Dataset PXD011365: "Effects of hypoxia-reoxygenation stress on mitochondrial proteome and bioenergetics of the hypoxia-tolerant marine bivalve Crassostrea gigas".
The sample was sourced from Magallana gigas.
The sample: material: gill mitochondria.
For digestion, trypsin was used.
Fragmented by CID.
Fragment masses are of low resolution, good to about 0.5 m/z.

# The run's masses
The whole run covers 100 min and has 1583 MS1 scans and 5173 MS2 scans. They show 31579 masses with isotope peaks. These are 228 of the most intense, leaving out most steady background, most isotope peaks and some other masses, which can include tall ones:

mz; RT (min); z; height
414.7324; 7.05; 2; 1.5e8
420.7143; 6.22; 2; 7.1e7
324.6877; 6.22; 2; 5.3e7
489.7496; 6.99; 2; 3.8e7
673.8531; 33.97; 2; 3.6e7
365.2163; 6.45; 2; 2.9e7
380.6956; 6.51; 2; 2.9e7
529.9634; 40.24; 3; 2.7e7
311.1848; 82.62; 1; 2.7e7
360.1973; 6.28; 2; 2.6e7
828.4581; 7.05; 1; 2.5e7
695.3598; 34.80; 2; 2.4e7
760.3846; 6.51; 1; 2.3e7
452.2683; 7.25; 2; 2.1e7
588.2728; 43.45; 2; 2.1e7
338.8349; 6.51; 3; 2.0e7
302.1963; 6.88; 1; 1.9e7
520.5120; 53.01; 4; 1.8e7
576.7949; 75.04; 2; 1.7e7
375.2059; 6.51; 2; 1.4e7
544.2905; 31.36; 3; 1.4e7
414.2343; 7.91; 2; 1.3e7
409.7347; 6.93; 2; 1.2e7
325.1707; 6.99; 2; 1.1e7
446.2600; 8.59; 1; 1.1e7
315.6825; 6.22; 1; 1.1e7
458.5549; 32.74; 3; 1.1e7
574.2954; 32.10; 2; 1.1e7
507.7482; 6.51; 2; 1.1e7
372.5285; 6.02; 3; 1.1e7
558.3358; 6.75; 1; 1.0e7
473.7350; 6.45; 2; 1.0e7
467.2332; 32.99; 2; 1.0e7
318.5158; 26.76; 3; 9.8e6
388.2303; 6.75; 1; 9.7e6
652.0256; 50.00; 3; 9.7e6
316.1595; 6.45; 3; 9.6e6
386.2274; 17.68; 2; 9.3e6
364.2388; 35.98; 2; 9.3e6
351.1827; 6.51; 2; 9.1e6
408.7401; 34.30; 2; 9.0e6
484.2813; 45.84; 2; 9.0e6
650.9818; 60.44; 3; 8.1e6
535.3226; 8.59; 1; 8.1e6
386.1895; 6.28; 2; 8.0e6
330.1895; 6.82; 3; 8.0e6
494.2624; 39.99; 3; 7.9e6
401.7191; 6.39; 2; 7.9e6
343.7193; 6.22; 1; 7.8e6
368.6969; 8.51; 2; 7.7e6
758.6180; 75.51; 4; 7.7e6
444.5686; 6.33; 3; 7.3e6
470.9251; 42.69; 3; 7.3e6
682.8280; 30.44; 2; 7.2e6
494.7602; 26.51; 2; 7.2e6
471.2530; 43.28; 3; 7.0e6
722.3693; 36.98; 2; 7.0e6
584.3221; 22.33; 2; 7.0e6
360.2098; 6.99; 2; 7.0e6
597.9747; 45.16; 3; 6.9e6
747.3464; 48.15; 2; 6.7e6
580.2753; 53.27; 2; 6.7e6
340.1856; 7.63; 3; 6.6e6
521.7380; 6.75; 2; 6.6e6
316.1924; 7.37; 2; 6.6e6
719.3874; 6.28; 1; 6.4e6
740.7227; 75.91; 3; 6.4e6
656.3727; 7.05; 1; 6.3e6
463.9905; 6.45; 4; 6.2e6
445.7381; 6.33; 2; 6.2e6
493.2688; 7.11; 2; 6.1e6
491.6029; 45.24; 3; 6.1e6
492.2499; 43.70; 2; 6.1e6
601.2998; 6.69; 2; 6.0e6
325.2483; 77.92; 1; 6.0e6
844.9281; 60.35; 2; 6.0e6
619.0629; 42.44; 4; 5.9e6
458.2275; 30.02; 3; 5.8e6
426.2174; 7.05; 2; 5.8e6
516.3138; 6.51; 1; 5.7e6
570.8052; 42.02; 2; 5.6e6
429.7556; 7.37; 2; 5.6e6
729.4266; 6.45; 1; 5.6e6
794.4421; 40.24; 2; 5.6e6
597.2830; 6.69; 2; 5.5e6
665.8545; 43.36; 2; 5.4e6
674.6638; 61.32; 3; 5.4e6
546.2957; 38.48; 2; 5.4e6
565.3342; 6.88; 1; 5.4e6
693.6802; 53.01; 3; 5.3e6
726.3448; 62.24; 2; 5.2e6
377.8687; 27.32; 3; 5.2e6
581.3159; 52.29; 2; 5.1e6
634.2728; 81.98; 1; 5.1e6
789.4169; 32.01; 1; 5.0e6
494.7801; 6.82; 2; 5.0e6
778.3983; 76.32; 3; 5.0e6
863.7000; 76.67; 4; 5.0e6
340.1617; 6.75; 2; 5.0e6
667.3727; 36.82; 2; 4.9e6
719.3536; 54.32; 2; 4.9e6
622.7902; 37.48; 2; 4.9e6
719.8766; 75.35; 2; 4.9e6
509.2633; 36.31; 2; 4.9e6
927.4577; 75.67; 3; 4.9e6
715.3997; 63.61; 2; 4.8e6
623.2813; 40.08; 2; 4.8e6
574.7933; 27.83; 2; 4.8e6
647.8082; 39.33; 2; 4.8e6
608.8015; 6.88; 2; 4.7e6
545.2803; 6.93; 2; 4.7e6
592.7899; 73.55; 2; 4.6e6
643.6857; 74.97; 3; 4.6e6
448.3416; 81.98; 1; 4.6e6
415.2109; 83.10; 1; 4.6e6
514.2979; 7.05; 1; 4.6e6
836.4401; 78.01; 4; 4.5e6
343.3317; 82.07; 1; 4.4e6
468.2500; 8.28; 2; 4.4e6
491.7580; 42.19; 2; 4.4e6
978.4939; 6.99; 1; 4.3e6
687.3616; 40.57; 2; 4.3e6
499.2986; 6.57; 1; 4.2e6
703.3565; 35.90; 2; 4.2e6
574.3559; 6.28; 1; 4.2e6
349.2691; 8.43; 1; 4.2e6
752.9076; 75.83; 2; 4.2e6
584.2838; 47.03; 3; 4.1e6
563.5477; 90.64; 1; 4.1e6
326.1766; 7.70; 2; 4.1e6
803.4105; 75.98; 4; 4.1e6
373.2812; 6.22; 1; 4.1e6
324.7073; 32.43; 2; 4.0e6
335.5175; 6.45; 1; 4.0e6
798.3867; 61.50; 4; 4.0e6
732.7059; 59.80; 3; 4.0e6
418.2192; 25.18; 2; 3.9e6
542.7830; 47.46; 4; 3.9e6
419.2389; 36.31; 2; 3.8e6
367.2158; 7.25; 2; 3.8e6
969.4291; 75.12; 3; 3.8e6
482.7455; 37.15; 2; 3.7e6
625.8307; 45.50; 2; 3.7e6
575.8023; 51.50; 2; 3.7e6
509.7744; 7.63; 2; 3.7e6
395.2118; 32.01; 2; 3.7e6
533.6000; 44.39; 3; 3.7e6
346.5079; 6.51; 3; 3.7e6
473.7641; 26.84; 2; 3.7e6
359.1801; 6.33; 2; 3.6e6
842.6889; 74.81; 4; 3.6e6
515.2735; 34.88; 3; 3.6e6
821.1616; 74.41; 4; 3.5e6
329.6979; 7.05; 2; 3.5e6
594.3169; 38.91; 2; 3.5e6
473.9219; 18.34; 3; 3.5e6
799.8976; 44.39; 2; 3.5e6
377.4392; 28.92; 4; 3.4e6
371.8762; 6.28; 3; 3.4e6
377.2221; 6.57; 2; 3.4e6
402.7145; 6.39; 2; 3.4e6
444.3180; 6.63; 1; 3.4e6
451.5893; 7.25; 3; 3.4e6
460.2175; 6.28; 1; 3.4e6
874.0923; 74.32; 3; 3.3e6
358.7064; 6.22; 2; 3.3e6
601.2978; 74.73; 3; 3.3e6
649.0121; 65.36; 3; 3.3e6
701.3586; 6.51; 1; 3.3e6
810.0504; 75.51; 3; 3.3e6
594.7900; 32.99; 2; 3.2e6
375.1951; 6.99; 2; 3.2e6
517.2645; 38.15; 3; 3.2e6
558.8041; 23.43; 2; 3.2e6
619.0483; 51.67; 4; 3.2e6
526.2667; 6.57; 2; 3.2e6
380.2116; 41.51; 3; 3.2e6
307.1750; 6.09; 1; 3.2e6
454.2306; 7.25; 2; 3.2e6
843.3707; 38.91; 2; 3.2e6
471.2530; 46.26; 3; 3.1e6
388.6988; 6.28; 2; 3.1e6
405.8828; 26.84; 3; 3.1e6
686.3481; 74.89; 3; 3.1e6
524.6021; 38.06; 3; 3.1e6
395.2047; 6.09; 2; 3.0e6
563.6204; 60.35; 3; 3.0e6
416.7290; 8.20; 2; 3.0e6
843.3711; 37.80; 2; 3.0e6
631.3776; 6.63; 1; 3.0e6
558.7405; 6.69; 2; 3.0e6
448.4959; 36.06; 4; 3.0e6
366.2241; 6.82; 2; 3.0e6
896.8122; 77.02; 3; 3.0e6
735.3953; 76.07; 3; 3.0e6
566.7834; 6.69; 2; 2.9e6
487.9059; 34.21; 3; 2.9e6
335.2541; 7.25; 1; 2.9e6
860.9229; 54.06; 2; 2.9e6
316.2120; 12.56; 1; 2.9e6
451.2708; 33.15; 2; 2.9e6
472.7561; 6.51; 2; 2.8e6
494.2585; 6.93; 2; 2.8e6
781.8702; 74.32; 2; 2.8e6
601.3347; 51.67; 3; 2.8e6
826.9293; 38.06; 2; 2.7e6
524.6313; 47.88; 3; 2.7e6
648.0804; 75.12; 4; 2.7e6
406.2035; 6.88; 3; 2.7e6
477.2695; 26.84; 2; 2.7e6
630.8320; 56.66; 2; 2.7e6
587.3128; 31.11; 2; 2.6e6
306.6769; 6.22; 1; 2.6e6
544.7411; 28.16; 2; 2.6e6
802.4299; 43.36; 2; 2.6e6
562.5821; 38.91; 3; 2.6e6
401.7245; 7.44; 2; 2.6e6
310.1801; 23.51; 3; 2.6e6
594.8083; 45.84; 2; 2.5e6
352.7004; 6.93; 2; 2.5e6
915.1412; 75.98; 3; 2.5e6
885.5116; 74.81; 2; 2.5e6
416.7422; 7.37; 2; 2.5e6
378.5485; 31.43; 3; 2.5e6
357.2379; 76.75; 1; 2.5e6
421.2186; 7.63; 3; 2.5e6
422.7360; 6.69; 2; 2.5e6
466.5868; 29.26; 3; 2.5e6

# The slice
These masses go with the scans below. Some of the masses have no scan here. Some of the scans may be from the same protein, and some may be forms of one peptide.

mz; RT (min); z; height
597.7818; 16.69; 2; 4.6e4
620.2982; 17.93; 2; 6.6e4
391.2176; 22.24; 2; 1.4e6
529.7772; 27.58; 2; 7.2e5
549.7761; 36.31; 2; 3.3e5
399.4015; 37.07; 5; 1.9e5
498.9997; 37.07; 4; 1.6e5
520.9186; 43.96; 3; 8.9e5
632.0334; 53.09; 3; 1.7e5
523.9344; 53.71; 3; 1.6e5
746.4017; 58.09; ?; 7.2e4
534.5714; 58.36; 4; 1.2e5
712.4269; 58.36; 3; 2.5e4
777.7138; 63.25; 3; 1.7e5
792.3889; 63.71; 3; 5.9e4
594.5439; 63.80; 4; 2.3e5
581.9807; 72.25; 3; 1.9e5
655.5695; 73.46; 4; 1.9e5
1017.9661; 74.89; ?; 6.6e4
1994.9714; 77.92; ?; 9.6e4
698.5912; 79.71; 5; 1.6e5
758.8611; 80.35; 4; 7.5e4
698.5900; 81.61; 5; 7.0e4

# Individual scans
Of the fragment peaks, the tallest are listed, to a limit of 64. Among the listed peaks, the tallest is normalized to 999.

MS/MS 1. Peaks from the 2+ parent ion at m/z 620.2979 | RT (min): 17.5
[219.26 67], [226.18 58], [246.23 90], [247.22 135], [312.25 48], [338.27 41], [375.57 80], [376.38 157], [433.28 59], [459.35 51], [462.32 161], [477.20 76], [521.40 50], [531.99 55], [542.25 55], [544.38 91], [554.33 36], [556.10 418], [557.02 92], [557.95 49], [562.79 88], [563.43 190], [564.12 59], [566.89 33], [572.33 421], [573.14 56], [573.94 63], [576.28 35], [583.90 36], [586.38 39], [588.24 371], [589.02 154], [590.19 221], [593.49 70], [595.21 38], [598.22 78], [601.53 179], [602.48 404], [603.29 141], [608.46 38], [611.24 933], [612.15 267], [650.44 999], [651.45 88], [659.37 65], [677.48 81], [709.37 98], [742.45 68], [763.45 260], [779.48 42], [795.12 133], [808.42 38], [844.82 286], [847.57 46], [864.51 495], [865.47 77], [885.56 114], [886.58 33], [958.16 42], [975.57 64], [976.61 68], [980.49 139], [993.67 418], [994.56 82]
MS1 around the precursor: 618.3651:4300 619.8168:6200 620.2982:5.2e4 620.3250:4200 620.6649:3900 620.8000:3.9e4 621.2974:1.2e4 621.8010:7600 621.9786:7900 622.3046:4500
Call: M(ox)VETISTSEAR (99%)
Source protein: Dynein axonemal heavy chain 7 (CGI_10012096, K1QKQ9, Magallana gigas)
Peak assignments:
mz,ion
246.23,y2
462.32,y4
563.43,y5
650.44,y6
763.45,y7
864.51,y8
993.67,y9
247.22,b2
376.38,b3
477.20,b4
677.48,b6
865.47,b8
994.56,b9
975.57,y9-H2O
459.35,b4-H2O
572.33,b5-H2O
659.37,b6-H2O
219.26,a2
611.24,prec-H2O++
573.14,b5-H2O isotope
651.45,y6 isotope

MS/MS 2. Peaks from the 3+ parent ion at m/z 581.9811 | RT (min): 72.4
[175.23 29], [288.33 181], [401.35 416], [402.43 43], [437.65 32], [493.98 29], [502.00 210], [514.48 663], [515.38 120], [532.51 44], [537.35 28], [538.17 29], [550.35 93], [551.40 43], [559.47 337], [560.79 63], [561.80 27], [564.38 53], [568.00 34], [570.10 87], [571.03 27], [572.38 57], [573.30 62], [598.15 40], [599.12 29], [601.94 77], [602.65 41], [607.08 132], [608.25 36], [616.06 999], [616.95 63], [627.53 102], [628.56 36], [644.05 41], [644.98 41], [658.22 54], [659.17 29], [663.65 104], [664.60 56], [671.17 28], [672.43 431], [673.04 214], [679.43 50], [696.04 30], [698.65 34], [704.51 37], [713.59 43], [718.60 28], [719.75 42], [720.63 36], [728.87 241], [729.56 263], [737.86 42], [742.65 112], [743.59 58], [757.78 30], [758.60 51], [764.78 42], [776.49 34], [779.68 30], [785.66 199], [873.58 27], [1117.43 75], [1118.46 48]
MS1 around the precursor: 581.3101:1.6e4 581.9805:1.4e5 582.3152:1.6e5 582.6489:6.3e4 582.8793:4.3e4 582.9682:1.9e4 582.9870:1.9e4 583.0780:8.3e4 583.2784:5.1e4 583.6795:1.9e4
Call: LRFPDEDEDILLLR (99%)
Source protein: Dynein axonemal heavy chain 7 (CGI_10012096, K1QKQ9, Magallana gigas)
Peak assignments:
mz,ion
175.23,y1
288.33,y2
401.35,y3
514.48,y4
627.53,y5
742.65,y6
493.98,y8++
758.60,b6
873.58,b7
502.00,b8++
559.47,b9++
672.43,b11++
785.66,b13++
550.35,b9-H2O++
663.65,b11-H2O++
607.08,b10-H2O++ or y10-H2O++
616.06,y10++ or b10++
728.87,b12++ or y12-H2O++
402.43,y3 isotope
515.38,y4 isotope
628.56,y5 isotope
743.59,y6 isotope

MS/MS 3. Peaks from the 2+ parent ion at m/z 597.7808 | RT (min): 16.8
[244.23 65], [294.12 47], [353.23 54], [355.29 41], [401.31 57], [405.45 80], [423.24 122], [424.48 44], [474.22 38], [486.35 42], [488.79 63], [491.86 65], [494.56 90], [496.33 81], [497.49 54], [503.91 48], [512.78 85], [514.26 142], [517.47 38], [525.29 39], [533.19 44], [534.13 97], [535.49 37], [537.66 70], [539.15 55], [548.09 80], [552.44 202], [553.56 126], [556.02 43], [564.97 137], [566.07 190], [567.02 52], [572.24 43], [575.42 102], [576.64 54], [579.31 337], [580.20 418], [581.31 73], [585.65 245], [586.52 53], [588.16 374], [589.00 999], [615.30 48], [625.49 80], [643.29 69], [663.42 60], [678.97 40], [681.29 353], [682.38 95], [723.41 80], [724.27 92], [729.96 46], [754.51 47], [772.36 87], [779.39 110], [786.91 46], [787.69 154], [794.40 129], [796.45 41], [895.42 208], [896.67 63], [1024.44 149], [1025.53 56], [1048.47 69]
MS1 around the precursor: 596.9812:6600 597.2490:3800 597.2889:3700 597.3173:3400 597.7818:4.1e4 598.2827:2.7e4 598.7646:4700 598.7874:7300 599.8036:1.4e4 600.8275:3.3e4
Call: VAETLEEEM(ox)K (99%)
Source protein: Piezo-type mechanosensitive ion channel component (A0A8W8KFN0, Magallana gigas)
Peak assignments:
mz,ion
294.12,y2
423.24,y3
552.44,y4
681.29,y5
794.40,y6
895.42,y7
1024.44,y8
512.78,y8++
401.31,b4
514.26,b5
643.29,b6
772.36,b7
1048.47,b9
496.33,b5-H2O
754.51,b7-H2O
486.35,a5
615.30,a6
589.00,prec-H2O++
682.38,y5 isotope
1025.53,y8 isotope

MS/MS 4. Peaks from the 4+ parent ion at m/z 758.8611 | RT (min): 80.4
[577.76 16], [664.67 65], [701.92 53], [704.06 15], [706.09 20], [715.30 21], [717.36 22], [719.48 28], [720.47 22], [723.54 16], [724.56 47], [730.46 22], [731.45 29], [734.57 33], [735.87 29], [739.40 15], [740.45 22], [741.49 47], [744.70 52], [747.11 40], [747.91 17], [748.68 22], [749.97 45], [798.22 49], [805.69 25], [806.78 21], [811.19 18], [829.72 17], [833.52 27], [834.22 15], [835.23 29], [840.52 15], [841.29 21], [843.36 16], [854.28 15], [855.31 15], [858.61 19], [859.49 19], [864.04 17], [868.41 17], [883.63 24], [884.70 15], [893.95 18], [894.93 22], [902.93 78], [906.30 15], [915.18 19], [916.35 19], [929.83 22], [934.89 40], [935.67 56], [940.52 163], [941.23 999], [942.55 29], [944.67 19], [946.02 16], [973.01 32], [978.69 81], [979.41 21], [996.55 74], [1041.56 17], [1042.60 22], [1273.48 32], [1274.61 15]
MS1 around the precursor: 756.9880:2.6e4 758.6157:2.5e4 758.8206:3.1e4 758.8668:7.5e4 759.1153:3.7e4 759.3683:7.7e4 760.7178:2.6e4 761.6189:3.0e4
Call: VLN(deam)GEYDHIPEVAFYMVGHIEEVDQK (60%); alternatively VLNGEYDHIPEVAFYMVGHIEEVDQ(deam)K (20%)
Source protein: ATP synthase subunit beta (A0A8W8M9U1, Magallana gigas), if the peptide is right
Peak assignments for the leading candidate:
mz,ion
833.52,y14++
978.69,y25+++
1042.60,b9
940.52,b16++

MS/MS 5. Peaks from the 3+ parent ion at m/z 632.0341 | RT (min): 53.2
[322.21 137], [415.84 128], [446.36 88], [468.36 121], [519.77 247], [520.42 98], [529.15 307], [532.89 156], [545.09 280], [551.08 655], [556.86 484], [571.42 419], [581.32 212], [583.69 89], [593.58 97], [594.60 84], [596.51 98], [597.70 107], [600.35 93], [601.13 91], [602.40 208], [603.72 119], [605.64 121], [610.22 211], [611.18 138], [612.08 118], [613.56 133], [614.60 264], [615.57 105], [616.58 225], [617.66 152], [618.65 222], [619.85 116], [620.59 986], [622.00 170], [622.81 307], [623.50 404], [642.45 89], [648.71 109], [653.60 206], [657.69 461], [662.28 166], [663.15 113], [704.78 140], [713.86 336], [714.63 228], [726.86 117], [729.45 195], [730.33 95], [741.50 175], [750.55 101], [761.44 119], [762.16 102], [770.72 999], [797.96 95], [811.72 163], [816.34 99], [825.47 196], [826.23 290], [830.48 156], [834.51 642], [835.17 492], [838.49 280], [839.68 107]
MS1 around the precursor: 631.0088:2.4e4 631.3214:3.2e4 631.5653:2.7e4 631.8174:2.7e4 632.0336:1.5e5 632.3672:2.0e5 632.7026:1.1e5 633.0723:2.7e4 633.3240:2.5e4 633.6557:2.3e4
Call: LIQLLKEPETSAPVEVK (99%)
Source protein: Piezo-type mechanosensitive ion channel component (A0A8W8KFN0, Magallana gigas)
Peak assignments:
mz,ion
571.42,y5
642.45,y6
729.45,y7
830.48,y8
415.84,y8++
529.15,y10++
593.58,y11++
657.69,y12++
713.86,y13++
770.72,y14++
834.51,y15++
556.86,y15+++
581.32,b5
838.49,b7
532.89,b9++
468.36,b4 or b8++
730.33,y7 isotope
839.68,b7 isotope

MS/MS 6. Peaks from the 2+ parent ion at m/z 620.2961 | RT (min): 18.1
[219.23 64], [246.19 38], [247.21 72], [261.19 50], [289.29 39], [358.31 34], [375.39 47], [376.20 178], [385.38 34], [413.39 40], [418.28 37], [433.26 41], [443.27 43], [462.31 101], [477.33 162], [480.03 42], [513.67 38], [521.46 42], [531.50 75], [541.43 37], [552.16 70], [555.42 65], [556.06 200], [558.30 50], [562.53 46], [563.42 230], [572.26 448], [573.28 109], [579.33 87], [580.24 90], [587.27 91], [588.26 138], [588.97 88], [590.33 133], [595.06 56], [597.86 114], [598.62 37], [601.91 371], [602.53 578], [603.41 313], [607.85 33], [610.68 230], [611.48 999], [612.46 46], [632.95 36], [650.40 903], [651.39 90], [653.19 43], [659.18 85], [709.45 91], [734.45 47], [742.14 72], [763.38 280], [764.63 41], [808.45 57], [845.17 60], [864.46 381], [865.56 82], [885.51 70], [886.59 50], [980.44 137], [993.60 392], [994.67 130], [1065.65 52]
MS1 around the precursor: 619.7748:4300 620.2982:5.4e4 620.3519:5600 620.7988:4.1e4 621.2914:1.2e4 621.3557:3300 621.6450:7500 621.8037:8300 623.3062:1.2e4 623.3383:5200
Same precursor as scan 1. Shared peaks include that scan's b4, y2, y4, y5, y6, y7, y8 and y9.
Call: M(ox)VETISTSEAR (99%)
Source protein: Dynein axonemal heavy chain 7 (CGI_10012096, K1QKQ9, Magallana gigas)
Peak assignments:
mz,ion
246.19,y2
375.39,y3
462.31,y4
563.42,y5
650.40,y6
763.38,y7
864.46,y8
993.60,y9
247.21,b2
376.20,b3
477.33,b4
590.33,b5
1065.65,b10
572.26,b5-H2O
219.23,a2
611.48,prec-H2O++
573.28,b5-H2O isotope
651.39,y6 isotope
994.67,y9 isotope

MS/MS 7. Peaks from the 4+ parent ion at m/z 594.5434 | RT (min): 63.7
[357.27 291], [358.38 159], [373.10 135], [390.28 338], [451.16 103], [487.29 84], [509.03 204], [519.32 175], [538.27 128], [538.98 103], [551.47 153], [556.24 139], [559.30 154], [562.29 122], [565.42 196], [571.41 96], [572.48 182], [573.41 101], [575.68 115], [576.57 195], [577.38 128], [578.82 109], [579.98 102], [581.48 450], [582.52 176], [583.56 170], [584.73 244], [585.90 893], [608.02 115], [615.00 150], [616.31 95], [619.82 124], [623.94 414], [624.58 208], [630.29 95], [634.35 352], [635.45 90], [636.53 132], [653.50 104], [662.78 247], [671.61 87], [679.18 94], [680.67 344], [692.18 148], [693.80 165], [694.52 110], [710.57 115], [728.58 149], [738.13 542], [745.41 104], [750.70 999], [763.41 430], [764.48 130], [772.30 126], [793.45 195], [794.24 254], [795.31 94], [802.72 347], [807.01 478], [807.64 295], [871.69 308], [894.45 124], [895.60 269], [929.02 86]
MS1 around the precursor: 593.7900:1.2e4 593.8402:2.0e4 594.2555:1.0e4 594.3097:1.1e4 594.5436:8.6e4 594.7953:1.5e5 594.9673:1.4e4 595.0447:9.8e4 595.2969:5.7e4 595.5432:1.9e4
Call: AKGETVGEEDIEKIIEDESQR (99%)
Source protein: Anoctamin (A0A8W8JE65, Magallana gigas)
Peak assignments:
mz,ion
390.28,y3
519.32,y4
634.35,y5
763.41,y6
623.94,y10++
680.67,y11++
738.13,y12++
802.72,y13++
895.60,y15++
487.29,b5
772.30,b8
509.03,b10++
565.42,b11++
750.70,b14++
807.01,b15++
871.69,b16++
581.48,b16+++
929.02,b17++
635.45,y5 isotope
764.48,y6 isotope

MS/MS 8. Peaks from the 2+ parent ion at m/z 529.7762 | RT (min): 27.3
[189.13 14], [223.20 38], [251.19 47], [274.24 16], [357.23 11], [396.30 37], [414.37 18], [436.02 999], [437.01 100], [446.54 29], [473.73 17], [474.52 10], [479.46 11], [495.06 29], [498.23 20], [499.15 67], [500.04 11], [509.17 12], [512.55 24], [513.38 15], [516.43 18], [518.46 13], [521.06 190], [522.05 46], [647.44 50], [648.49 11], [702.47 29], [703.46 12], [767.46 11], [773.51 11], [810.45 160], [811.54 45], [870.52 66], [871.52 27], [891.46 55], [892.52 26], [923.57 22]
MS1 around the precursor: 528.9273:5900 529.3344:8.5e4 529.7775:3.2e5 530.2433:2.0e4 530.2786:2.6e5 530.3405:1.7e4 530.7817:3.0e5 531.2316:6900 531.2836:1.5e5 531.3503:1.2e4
Call: TSPAGEIEVR (99%)
Source protein: J domain-containing protein (A0A8W8JW24, Magallana gigas)
Peak assignments:
mz,ion
274.24,y2
516.43,y4
702.47,y6
870.52,y8
436.02,y8++
396.30,b5-H2O
767.46,b8-H2O
521.06,prec-H2O++
703.46,y6 isotope
871.52,y8 isotope

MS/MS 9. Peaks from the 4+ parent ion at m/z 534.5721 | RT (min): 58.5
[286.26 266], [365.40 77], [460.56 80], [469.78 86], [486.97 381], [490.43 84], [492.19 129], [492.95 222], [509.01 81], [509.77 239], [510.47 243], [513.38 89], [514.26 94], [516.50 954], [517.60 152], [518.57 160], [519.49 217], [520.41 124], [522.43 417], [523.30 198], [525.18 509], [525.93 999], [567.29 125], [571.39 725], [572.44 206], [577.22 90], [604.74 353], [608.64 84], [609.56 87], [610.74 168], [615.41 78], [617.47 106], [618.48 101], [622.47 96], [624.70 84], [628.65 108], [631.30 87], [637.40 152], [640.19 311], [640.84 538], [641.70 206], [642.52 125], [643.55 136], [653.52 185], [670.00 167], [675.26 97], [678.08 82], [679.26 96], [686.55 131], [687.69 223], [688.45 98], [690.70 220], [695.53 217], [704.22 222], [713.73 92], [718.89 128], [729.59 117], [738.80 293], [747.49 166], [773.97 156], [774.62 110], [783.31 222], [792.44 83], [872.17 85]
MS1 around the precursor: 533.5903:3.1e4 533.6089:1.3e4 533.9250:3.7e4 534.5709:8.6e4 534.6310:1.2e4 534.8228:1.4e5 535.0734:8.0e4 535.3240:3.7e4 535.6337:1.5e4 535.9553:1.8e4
Compared with scan 5, this peptide measures about 241.18 Da heavier. Shared peaks include that scan's y5 and y7. Moved by the same mass, divided by the ion's charge: that scan's b9++ to 653.52 (b11++ here).
Call: IKLIQLLKEPETSAPVEVK (90%)
Source protein: Piezo-type mechanosensitive ion channel component (A0A8W8KFN0, Magallana gigas)
Peak assignments:
mz,ion
571.39,y5
729.59,y7
365.40,y7++
653.52,b11++
704.22,b12++
747.49,b13++
783.31,b14++
522.43,b14+++
572.44,y5 isotope

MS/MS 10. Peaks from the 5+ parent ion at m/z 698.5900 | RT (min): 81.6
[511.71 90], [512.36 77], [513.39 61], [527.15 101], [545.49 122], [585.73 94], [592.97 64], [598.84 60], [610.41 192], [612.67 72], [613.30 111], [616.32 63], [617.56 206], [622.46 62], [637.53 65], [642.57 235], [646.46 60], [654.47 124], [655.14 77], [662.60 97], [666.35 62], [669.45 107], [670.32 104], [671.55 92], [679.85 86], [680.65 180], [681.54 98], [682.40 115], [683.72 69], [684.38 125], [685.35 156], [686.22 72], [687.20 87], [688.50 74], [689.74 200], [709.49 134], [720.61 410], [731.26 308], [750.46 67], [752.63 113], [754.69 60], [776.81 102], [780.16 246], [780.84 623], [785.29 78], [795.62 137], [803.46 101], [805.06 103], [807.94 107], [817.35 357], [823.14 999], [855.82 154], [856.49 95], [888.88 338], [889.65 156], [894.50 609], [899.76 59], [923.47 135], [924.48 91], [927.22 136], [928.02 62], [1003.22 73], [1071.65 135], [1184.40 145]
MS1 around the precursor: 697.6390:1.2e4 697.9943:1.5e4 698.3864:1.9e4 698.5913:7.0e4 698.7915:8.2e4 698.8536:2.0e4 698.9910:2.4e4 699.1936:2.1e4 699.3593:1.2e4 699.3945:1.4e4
Call: VVAVIGAVVDVQFDDALPQILN(deam)ALEVKDRQPR (35%); alternatively VVAVIGAVVDVQFDDALPQILNALEVKDRQPR as its M+1 isotope (25%); alternatively VVAVIGAVVDVQFDDALPQILNALEVKDRQ(deam)PR (5%)
Source protein: ATP synthase subunit beta (A0A8W8M9U1, Magallana gigas), if the peptide is right
Peak assignments for the leading candidate:
mz,ion
720.61,y12++
780.84,y20+++
823.14,y21+++
894.50,y23+++
610.41,b7
709.49,b8
923.47,b10
856.49,b17++ or y22+++
924.48,b10 isotope

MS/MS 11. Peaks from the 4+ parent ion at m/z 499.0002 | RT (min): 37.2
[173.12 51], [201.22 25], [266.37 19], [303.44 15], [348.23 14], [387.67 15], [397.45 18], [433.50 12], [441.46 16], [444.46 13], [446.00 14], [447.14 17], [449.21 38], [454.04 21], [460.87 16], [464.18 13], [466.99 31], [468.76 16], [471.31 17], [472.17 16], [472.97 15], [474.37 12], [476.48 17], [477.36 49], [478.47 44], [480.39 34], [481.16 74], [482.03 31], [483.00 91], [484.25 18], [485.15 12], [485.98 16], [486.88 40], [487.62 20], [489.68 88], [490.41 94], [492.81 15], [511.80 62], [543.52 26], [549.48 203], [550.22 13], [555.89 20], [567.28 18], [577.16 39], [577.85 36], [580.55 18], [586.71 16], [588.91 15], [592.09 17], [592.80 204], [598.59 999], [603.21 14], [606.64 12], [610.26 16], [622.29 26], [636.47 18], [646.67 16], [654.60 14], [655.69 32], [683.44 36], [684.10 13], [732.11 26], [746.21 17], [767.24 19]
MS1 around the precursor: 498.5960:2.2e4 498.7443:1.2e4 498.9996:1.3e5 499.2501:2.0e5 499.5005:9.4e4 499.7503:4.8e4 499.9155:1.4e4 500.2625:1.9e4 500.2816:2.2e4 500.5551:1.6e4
Call: SLM(ox)LSSHNFGEKDLDRK (99%)
Source protein: 2-oxoglutarate dehydrogenase, mitochondrial (A0A8W8HLX2, Magallana gigas)
Peak assignments:
mz,ion
483.00,y12+++
549.48,y14+++
598.59,y15+++
201.22,b2
732.11,b13++
173.12,a2

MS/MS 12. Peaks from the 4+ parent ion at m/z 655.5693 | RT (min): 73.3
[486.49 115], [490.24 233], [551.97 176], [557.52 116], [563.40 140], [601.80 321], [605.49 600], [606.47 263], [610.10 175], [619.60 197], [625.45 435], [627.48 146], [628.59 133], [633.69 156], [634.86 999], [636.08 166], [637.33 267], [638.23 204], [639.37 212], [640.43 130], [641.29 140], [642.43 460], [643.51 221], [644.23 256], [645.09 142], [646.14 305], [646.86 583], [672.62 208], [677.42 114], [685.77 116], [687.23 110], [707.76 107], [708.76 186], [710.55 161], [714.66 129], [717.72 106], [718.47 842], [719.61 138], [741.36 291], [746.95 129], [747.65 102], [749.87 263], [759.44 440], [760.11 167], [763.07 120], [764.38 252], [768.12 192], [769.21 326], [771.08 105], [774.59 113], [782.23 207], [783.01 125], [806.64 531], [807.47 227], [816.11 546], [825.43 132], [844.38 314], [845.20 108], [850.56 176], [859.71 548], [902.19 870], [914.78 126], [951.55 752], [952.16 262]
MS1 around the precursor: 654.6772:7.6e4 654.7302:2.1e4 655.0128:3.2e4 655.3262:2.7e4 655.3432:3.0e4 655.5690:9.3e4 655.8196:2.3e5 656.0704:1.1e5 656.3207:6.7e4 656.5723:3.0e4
Call: KPTSSDASQSLTSHLM(ox)DVLDDVTR (99%)
Source protein: Piezo-type mechanosensitive ion channel component (A0A8W8KFN0, Magallana gigas)
Peak assignments:
mz,ion
490.24,y4
605.49,y5
718.47,y6
759.44,y13++
816.11,y14++
859.71,y15++
687.23,b7
551.97,b11++
646.14,b13++
714.66,b14++
771.08,b15++
844.38,b16++
902.19,b17++
951.55,b18++
634.86,b18+++
606.47,y5 isotope
719.61,y6 isotope

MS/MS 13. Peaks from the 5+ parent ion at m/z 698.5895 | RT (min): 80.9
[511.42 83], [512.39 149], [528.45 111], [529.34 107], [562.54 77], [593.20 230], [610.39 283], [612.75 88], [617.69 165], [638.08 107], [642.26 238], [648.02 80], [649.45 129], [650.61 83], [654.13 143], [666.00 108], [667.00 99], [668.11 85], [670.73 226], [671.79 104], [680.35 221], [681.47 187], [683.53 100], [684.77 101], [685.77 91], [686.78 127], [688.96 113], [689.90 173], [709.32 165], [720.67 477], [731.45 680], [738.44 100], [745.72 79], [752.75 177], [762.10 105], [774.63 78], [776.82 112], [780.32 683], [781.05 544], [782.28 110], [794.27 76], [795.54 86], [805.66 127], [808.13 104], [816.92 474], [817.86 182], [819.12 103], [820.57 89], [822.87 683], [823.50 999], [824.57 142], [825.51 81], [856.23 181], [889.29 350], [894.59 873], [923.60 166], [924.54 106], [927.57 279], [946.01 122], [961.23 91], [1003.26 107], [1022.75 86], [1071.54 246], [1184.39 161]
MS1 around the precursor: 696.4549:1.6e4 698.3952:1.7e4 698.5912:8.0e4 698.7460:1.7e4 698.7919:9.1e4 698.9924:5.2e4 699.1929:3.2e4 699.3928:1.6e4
Call: VVAVIGAVVDVQFDDALPQILN(deam)ALEVKDRQPR (60%); alternatively VVAVIGAVVDVQFDDALPQILNALEVKDRQ(deam)PR (15%)
Source protein: ATP synthase subunit beta (A0A8W8M9U1, Magallana gigas), if the peptide is right
Peak assignments for the leading candidate:
mz,ion
720.67,y12++
946.01,y16++
731.45,y19+++
823.50,y21+++
894.59,y23+++
610.39,b7
709.32,b8
923.60,b10
1022.75,b11
774.63,y20-H2O+++
924.54,b10 isotope

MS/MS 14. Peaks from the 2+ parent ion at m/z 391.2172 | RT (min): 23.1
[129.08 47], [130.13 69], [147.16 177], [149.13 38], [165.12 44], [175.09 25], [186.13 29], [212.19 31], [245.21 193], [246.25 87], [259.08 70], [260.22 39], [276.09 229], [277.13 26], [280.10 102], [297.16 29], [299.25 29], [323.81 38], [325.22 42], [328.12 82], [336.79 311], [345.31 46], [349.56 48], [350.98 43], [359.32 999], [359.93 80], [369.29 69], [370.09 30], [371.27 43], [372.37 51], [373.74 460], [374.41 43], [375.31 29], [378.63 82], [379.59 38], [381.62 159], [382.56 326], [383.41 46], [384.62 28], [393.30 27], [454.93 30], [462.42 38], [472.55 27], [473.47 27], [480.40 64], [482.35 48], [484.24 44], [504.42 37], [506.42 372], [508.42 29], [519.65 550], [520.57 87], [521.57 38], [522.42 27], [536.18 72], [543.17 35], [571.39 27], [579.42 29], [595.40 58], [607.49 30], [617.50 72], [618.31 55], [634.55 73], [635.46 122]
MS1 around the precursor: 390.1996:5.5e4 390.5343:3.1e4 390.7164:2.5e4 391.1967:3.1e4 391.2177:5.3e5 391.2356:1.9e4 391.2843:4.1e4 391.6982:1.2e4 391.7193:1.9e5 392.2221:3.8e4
Call: unknown

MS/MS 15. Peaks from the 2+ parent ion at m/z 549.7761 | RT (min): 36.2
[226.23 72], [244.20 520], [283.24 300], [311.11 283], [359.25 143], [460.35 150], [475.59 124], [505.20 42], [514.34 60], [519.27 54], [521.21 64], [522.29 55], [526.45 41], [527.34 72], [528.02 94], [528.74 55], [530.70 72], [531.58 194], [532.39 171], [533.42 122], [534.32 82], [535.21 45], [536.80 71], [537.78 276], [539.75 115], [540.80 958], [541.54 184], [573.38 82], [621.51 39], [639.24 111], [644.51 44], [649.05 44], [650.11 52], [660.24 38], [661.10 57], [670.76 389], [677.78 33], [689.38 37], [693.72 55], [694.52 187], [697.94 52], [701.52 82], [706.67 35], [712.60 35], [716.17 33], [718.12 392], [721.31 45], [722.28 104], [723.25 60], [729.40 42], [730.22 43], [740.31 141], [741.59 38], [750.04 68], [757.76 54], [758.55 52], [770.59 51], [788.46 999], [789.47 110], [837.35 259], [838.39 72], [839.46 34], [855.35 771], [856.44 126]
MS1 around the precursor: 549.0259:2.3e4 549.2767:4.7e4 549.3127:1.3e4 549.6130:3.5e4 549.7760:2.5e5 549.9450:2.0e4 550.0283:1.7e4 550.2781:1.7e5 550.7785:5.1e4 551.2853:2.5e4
Call: FYSQLTDPK (99%)
Source protein: Piezo-type mechanosensitive ion channel component (A0A8W8KFN0, Magallana gigas)
Peak assignments:
mz,ion
244.20,y2
359.25,y3
460.35,y4
573.38,y5
701.52,y6
788.46,y7
311.11,b2
639.24,b5
740.31,b6
855.35,b7
226.23,y2-H2O
722.28,b6-H2O
837.35,b7-H2O
283.24,a2
540.80,prec-H2O++
789.47,y7 isotope
856.44,b7 isotope

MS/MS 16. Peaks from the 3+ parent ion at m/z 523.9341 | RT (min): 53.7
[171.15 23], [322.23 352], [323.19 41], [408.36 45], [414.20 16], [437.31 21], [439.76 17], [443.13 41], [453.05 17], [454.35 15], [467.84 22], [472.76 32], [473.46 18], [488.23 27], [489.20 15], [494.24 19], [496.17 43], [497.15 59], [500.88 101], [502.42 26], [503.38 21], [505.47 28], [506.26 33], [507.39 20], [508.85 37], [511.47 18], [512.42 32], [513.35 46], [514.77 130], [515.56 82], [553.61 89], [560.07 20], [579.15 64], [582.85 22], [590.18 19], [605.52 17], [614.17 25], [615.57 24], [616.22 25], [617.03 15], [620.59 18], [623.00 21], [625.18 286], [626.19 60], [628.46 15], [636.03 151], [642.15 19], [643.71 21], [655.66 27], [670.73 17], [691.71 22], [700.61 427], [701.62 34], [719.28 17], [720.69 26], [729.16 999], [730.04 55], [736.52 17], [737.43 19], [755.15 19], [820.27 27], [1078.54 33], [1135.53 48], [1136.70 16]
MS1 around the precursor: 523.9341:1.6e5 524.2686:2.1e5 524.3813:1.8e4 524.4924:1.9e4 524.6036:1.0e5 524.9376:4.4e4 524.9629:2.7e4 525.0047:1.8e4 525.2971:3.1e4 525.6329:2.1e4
Call: IGENVIEYSKDFR (99%)
Source protein: Dynein axonemal heavy chain 7 (CGI_10012096, K1QKQ9, Magallana gigas)
Peak assignments:
mz,ion
322.23,y2
437.31,y3
408.36,y6++
472.76,y7++
579.15,y9++
636.03,y10++
700.61,y11++
729.16,y12++
171.15,b2
513.35,b5
625.18,b11++

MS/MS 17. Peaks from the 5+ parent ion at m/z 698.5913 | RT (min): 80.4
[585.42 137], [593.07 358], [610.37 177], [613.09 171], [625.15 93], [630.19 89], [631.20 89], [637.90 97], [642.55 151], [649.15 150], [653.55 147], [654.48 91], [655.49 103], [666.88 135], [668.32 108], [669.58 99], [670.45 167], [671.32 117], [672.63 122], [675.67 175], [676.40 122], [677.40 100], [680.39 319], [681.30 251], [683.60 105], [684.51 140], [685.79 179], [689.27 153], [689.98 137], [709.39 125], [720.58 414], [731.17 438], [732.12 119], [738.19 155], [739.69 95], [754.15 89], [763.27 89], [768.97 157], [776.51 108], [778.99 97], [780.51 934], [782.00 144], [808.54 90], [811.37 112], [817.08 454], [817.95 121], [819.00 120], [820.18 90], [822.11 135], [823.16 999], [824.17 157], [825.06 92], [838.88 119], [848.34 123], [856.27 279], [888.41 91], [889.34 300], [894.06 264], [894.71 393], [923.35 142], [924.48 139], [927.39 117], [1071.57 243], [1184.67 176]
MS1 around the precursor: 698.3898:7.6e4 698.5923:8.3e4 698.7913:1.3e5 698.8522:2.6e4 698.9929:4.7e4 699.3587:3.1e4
Call: VVAVIGAVVDVQFDDALPQILNALEVKDRQPR as its M+1 isotope (55%); alternatively VVAVIGAVVDVQFDDALPQILN(deam)ALEVKDRQPR (5%)
Source protein: ATP synthase subunit beta (A0A8W8M9U1, Magallana gigas), if the peptide is right
Peak assignments for the leading candidate:
mz,ion
889.34,y15++
731.17,y19+++
823.16,y21+++
610.37,b7
709.39,b8
808.54,b9
780.51,y20+++ or a9

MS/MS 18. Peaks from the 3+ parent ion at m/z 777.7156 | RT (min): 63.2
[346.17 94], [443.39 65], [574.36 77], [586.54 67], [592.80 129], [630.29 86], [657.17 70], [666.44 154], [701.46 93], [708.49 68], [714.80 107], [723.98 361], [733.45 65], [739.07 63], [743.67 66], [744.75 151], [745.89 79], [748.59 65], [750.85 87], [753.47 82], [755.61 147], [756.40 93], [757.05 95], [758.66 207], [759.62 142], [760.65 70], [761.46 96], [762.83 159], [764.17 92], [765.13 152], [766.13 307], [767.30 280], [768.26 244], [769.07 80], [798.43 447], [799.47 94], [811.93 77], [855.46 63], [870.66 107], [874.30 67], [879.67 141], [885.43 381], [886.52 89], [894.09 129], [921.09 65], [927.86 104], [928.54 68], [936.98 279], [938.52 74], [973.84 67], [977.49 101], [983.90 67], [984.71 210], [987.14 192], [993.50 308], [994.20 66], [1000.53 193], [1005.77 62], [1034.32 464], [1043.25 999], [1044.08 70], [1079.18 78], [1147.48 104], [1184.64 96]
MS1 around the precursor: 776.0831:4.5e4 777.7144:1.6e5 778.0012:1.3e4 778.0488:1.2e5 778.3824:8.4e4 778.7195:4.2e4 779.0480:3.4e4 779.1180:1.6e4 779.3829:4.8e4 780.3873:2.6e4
Call: VM(ox)VLDSGHVTEFDSPDNLLAR (99%)
Source protein: ABC-type glutathione-S-conjugate transporter (A0A8W8KKZ6, Magallana gigas)
Peak assignments:
mz,ion
701.46,y6
798.43,y7
885.43,y8
443.39,y8++
1000.53,y9
1147.48,y10
879.67,y16++
936.98,y17++
993.50,y18++
1043.25,y19++
346.17,b3
855.46,b8
1184.64,b11
592.80,b11++
666.44,b12++
723.98,b13++
987.14,b18++
1079.18,b20++
714.80,b13-H2O++
799.47,y7 isotope
886.52,y8 isotope

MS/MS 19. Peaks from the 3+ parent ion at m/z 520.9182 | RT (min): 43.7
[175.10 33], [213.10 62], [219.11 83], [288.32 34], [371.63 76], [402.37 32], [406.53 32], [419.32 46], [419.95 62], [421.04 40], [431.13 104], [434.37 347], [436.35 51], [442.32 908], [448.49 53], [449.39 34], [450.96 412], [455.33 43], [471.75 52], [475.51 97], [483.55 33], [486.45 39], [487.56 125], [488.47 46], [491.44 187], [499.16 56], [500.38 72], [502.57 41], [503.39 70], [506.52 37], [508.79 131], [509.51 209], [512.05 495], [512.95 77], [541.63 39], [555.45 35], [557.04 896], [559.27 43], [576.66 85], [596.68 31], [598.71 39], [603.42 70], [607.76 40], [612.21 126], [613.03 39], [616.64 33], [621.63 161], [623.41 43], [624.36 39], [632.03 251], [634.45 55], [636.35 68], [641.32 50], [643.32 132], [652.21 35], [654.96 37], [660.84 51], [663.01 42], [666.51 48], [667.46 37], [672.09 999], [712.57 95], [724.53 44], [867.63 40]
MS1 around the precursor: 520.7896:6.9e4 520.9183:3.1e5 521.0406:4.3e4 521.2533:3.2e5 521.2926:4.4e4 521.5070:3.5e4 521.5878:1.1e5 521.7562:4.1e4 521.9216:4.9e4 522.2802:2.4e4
Call: AFTEPDEHFQAIR (99%)
Source protein: Piezo-type mechanosensitive ion channel component (A0A8W8KFN0, Magallana gigas)
Peak assignments:
mz,ion
175.10,y1
288.32,y2
487.56,y4
634.45,y5
450.96,y7++
557.04,y9++
621.63,y10++
672.09,y11++
219.11,b2
612.21,y10-H2O++
491.44,y12-H2O+++
431.13,b4-H2O
643.32,b6-H2O
488.47,y4 isotope

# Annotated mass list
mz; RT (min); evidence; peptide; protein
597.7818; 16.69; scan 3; VAETLEEEM(ox)K; Piezo-type mechanosensitive ion channel component (A0A8W8KFN0)
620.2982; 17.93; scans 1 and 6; M(ox)VETISTSEAR; Dynein axonemal heavy chain 7 (K1QKQ9)
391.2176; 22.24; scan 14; unknown; -
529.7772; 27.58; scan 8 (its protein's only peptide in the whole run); TSPAGEIEVR; J domain-containing protein (A0A8W8JW24) (rests on one peptide)
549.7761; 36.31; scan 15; FYSQLTDPK; Piezo-type mechanosensitive ion channel component (A0A8W8KFN0)
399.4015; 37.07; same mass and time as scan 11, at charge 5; SLM(ox)LSSHNFGEKDLDRK; 2-oxoglutarate dehydrogenase, mitochondrial (A0A8W8HLX2)
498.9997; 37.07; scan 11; SLM(ox)LSSHNFGEKDLDRK; 2-oxoglutarate dehydrogenase, mitochondrial (A0A8W8HLX2)
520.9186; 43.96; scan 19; AFTEPDEHFQAIR; Piezo-type mechanosensitive ion channel component (A0A8W8KFN0)
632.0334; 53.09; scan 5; LIQLLKEPETSAPVEVK; Piezo-type mechanosensitive ion channel component (A0A8W8KFN0)
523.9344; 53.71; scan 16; IGENVIEYSKDFR; Dynein axonemal heavy chain 7 (K1QKQ9)
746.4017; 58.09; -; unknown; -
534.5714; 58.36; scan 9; IKLIQLLKEPETSAPVEVK; Piezo-type mechanosensitive ion channel component (A0A8W8KFN0)
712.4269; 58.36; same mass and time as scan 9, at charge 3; IKLIQLLKEPETSAPVEVK; Piezo-type mechanosensitive ion channel component (A0A8W8KFN0)
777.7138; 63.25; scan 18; VM(ox)VLDSGHVTEFDSPDNLLAR; ABC-type glutathione-S-conjugate transporter (A0A8W8KKZ6)
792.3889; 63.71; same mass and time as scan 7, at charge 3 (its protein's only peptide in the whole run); AKGETVGEEDIEKIIEDESQR; Anoctamin (A0A8W8JE65) (rests on one peptide)
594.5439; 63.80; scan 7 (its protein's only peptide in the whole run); AKGETVGEEDIEKIIEDESQR; Anoctamin (A0A8W8JE65) (rests on one peptide)
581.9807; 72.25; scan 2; LRFPDEDEDILLLR; Dynein axonemal heavy chain 7 (K1QKQ9)
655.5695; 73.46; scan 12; KPTSSDASQSLTSHLM(ox)DVLDDVTR; Piezo-type mechanosensitive ion channel component (A0A8W8KFN0)
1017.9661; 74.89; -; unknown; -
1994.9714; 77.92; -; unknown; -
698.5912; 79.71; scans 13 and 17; VVAVIGAVVDVQFDDALPQILN(deam)ALEVKDRQPR (uncertain); ATP synthase subunit beta (A0A8W8M9U1), if the peptide is right
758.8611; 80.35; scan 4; VLN(deam)GEYDHIPEVAFYMVGHIEEVDQK (uncertain); ATP synthase subunit beta (A0A8W8M9U1), if the peptide is right
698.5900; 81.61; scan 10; VVAVIGAVVDVQFDDALPQILN(deam)ALEVKDRQPR (only a guess); ATP synthase subunit beta (A0A8W8M9U1), if the peptide is right

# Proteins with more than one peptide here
- Scans 1, 2, 6 and 16: 3 peptides of Dynein axonemal heavy chain 7 (CGI_10012096, K1QKQ9, Magallana gigas). These scans cover residues 1128-1138, 1518-1531 and 3055-3067 of its 4063 residues.
- Scans 3, 5, 9, 12, 15 and 19: 6 peptides of Piezo-type mechanosensitive ion channel component (A0A8W8KFN0, Magallana gigas). These scans cover residues 1422-1434, 1548-1557, 1838-1846 and 2205-2247 of its 2426 residues.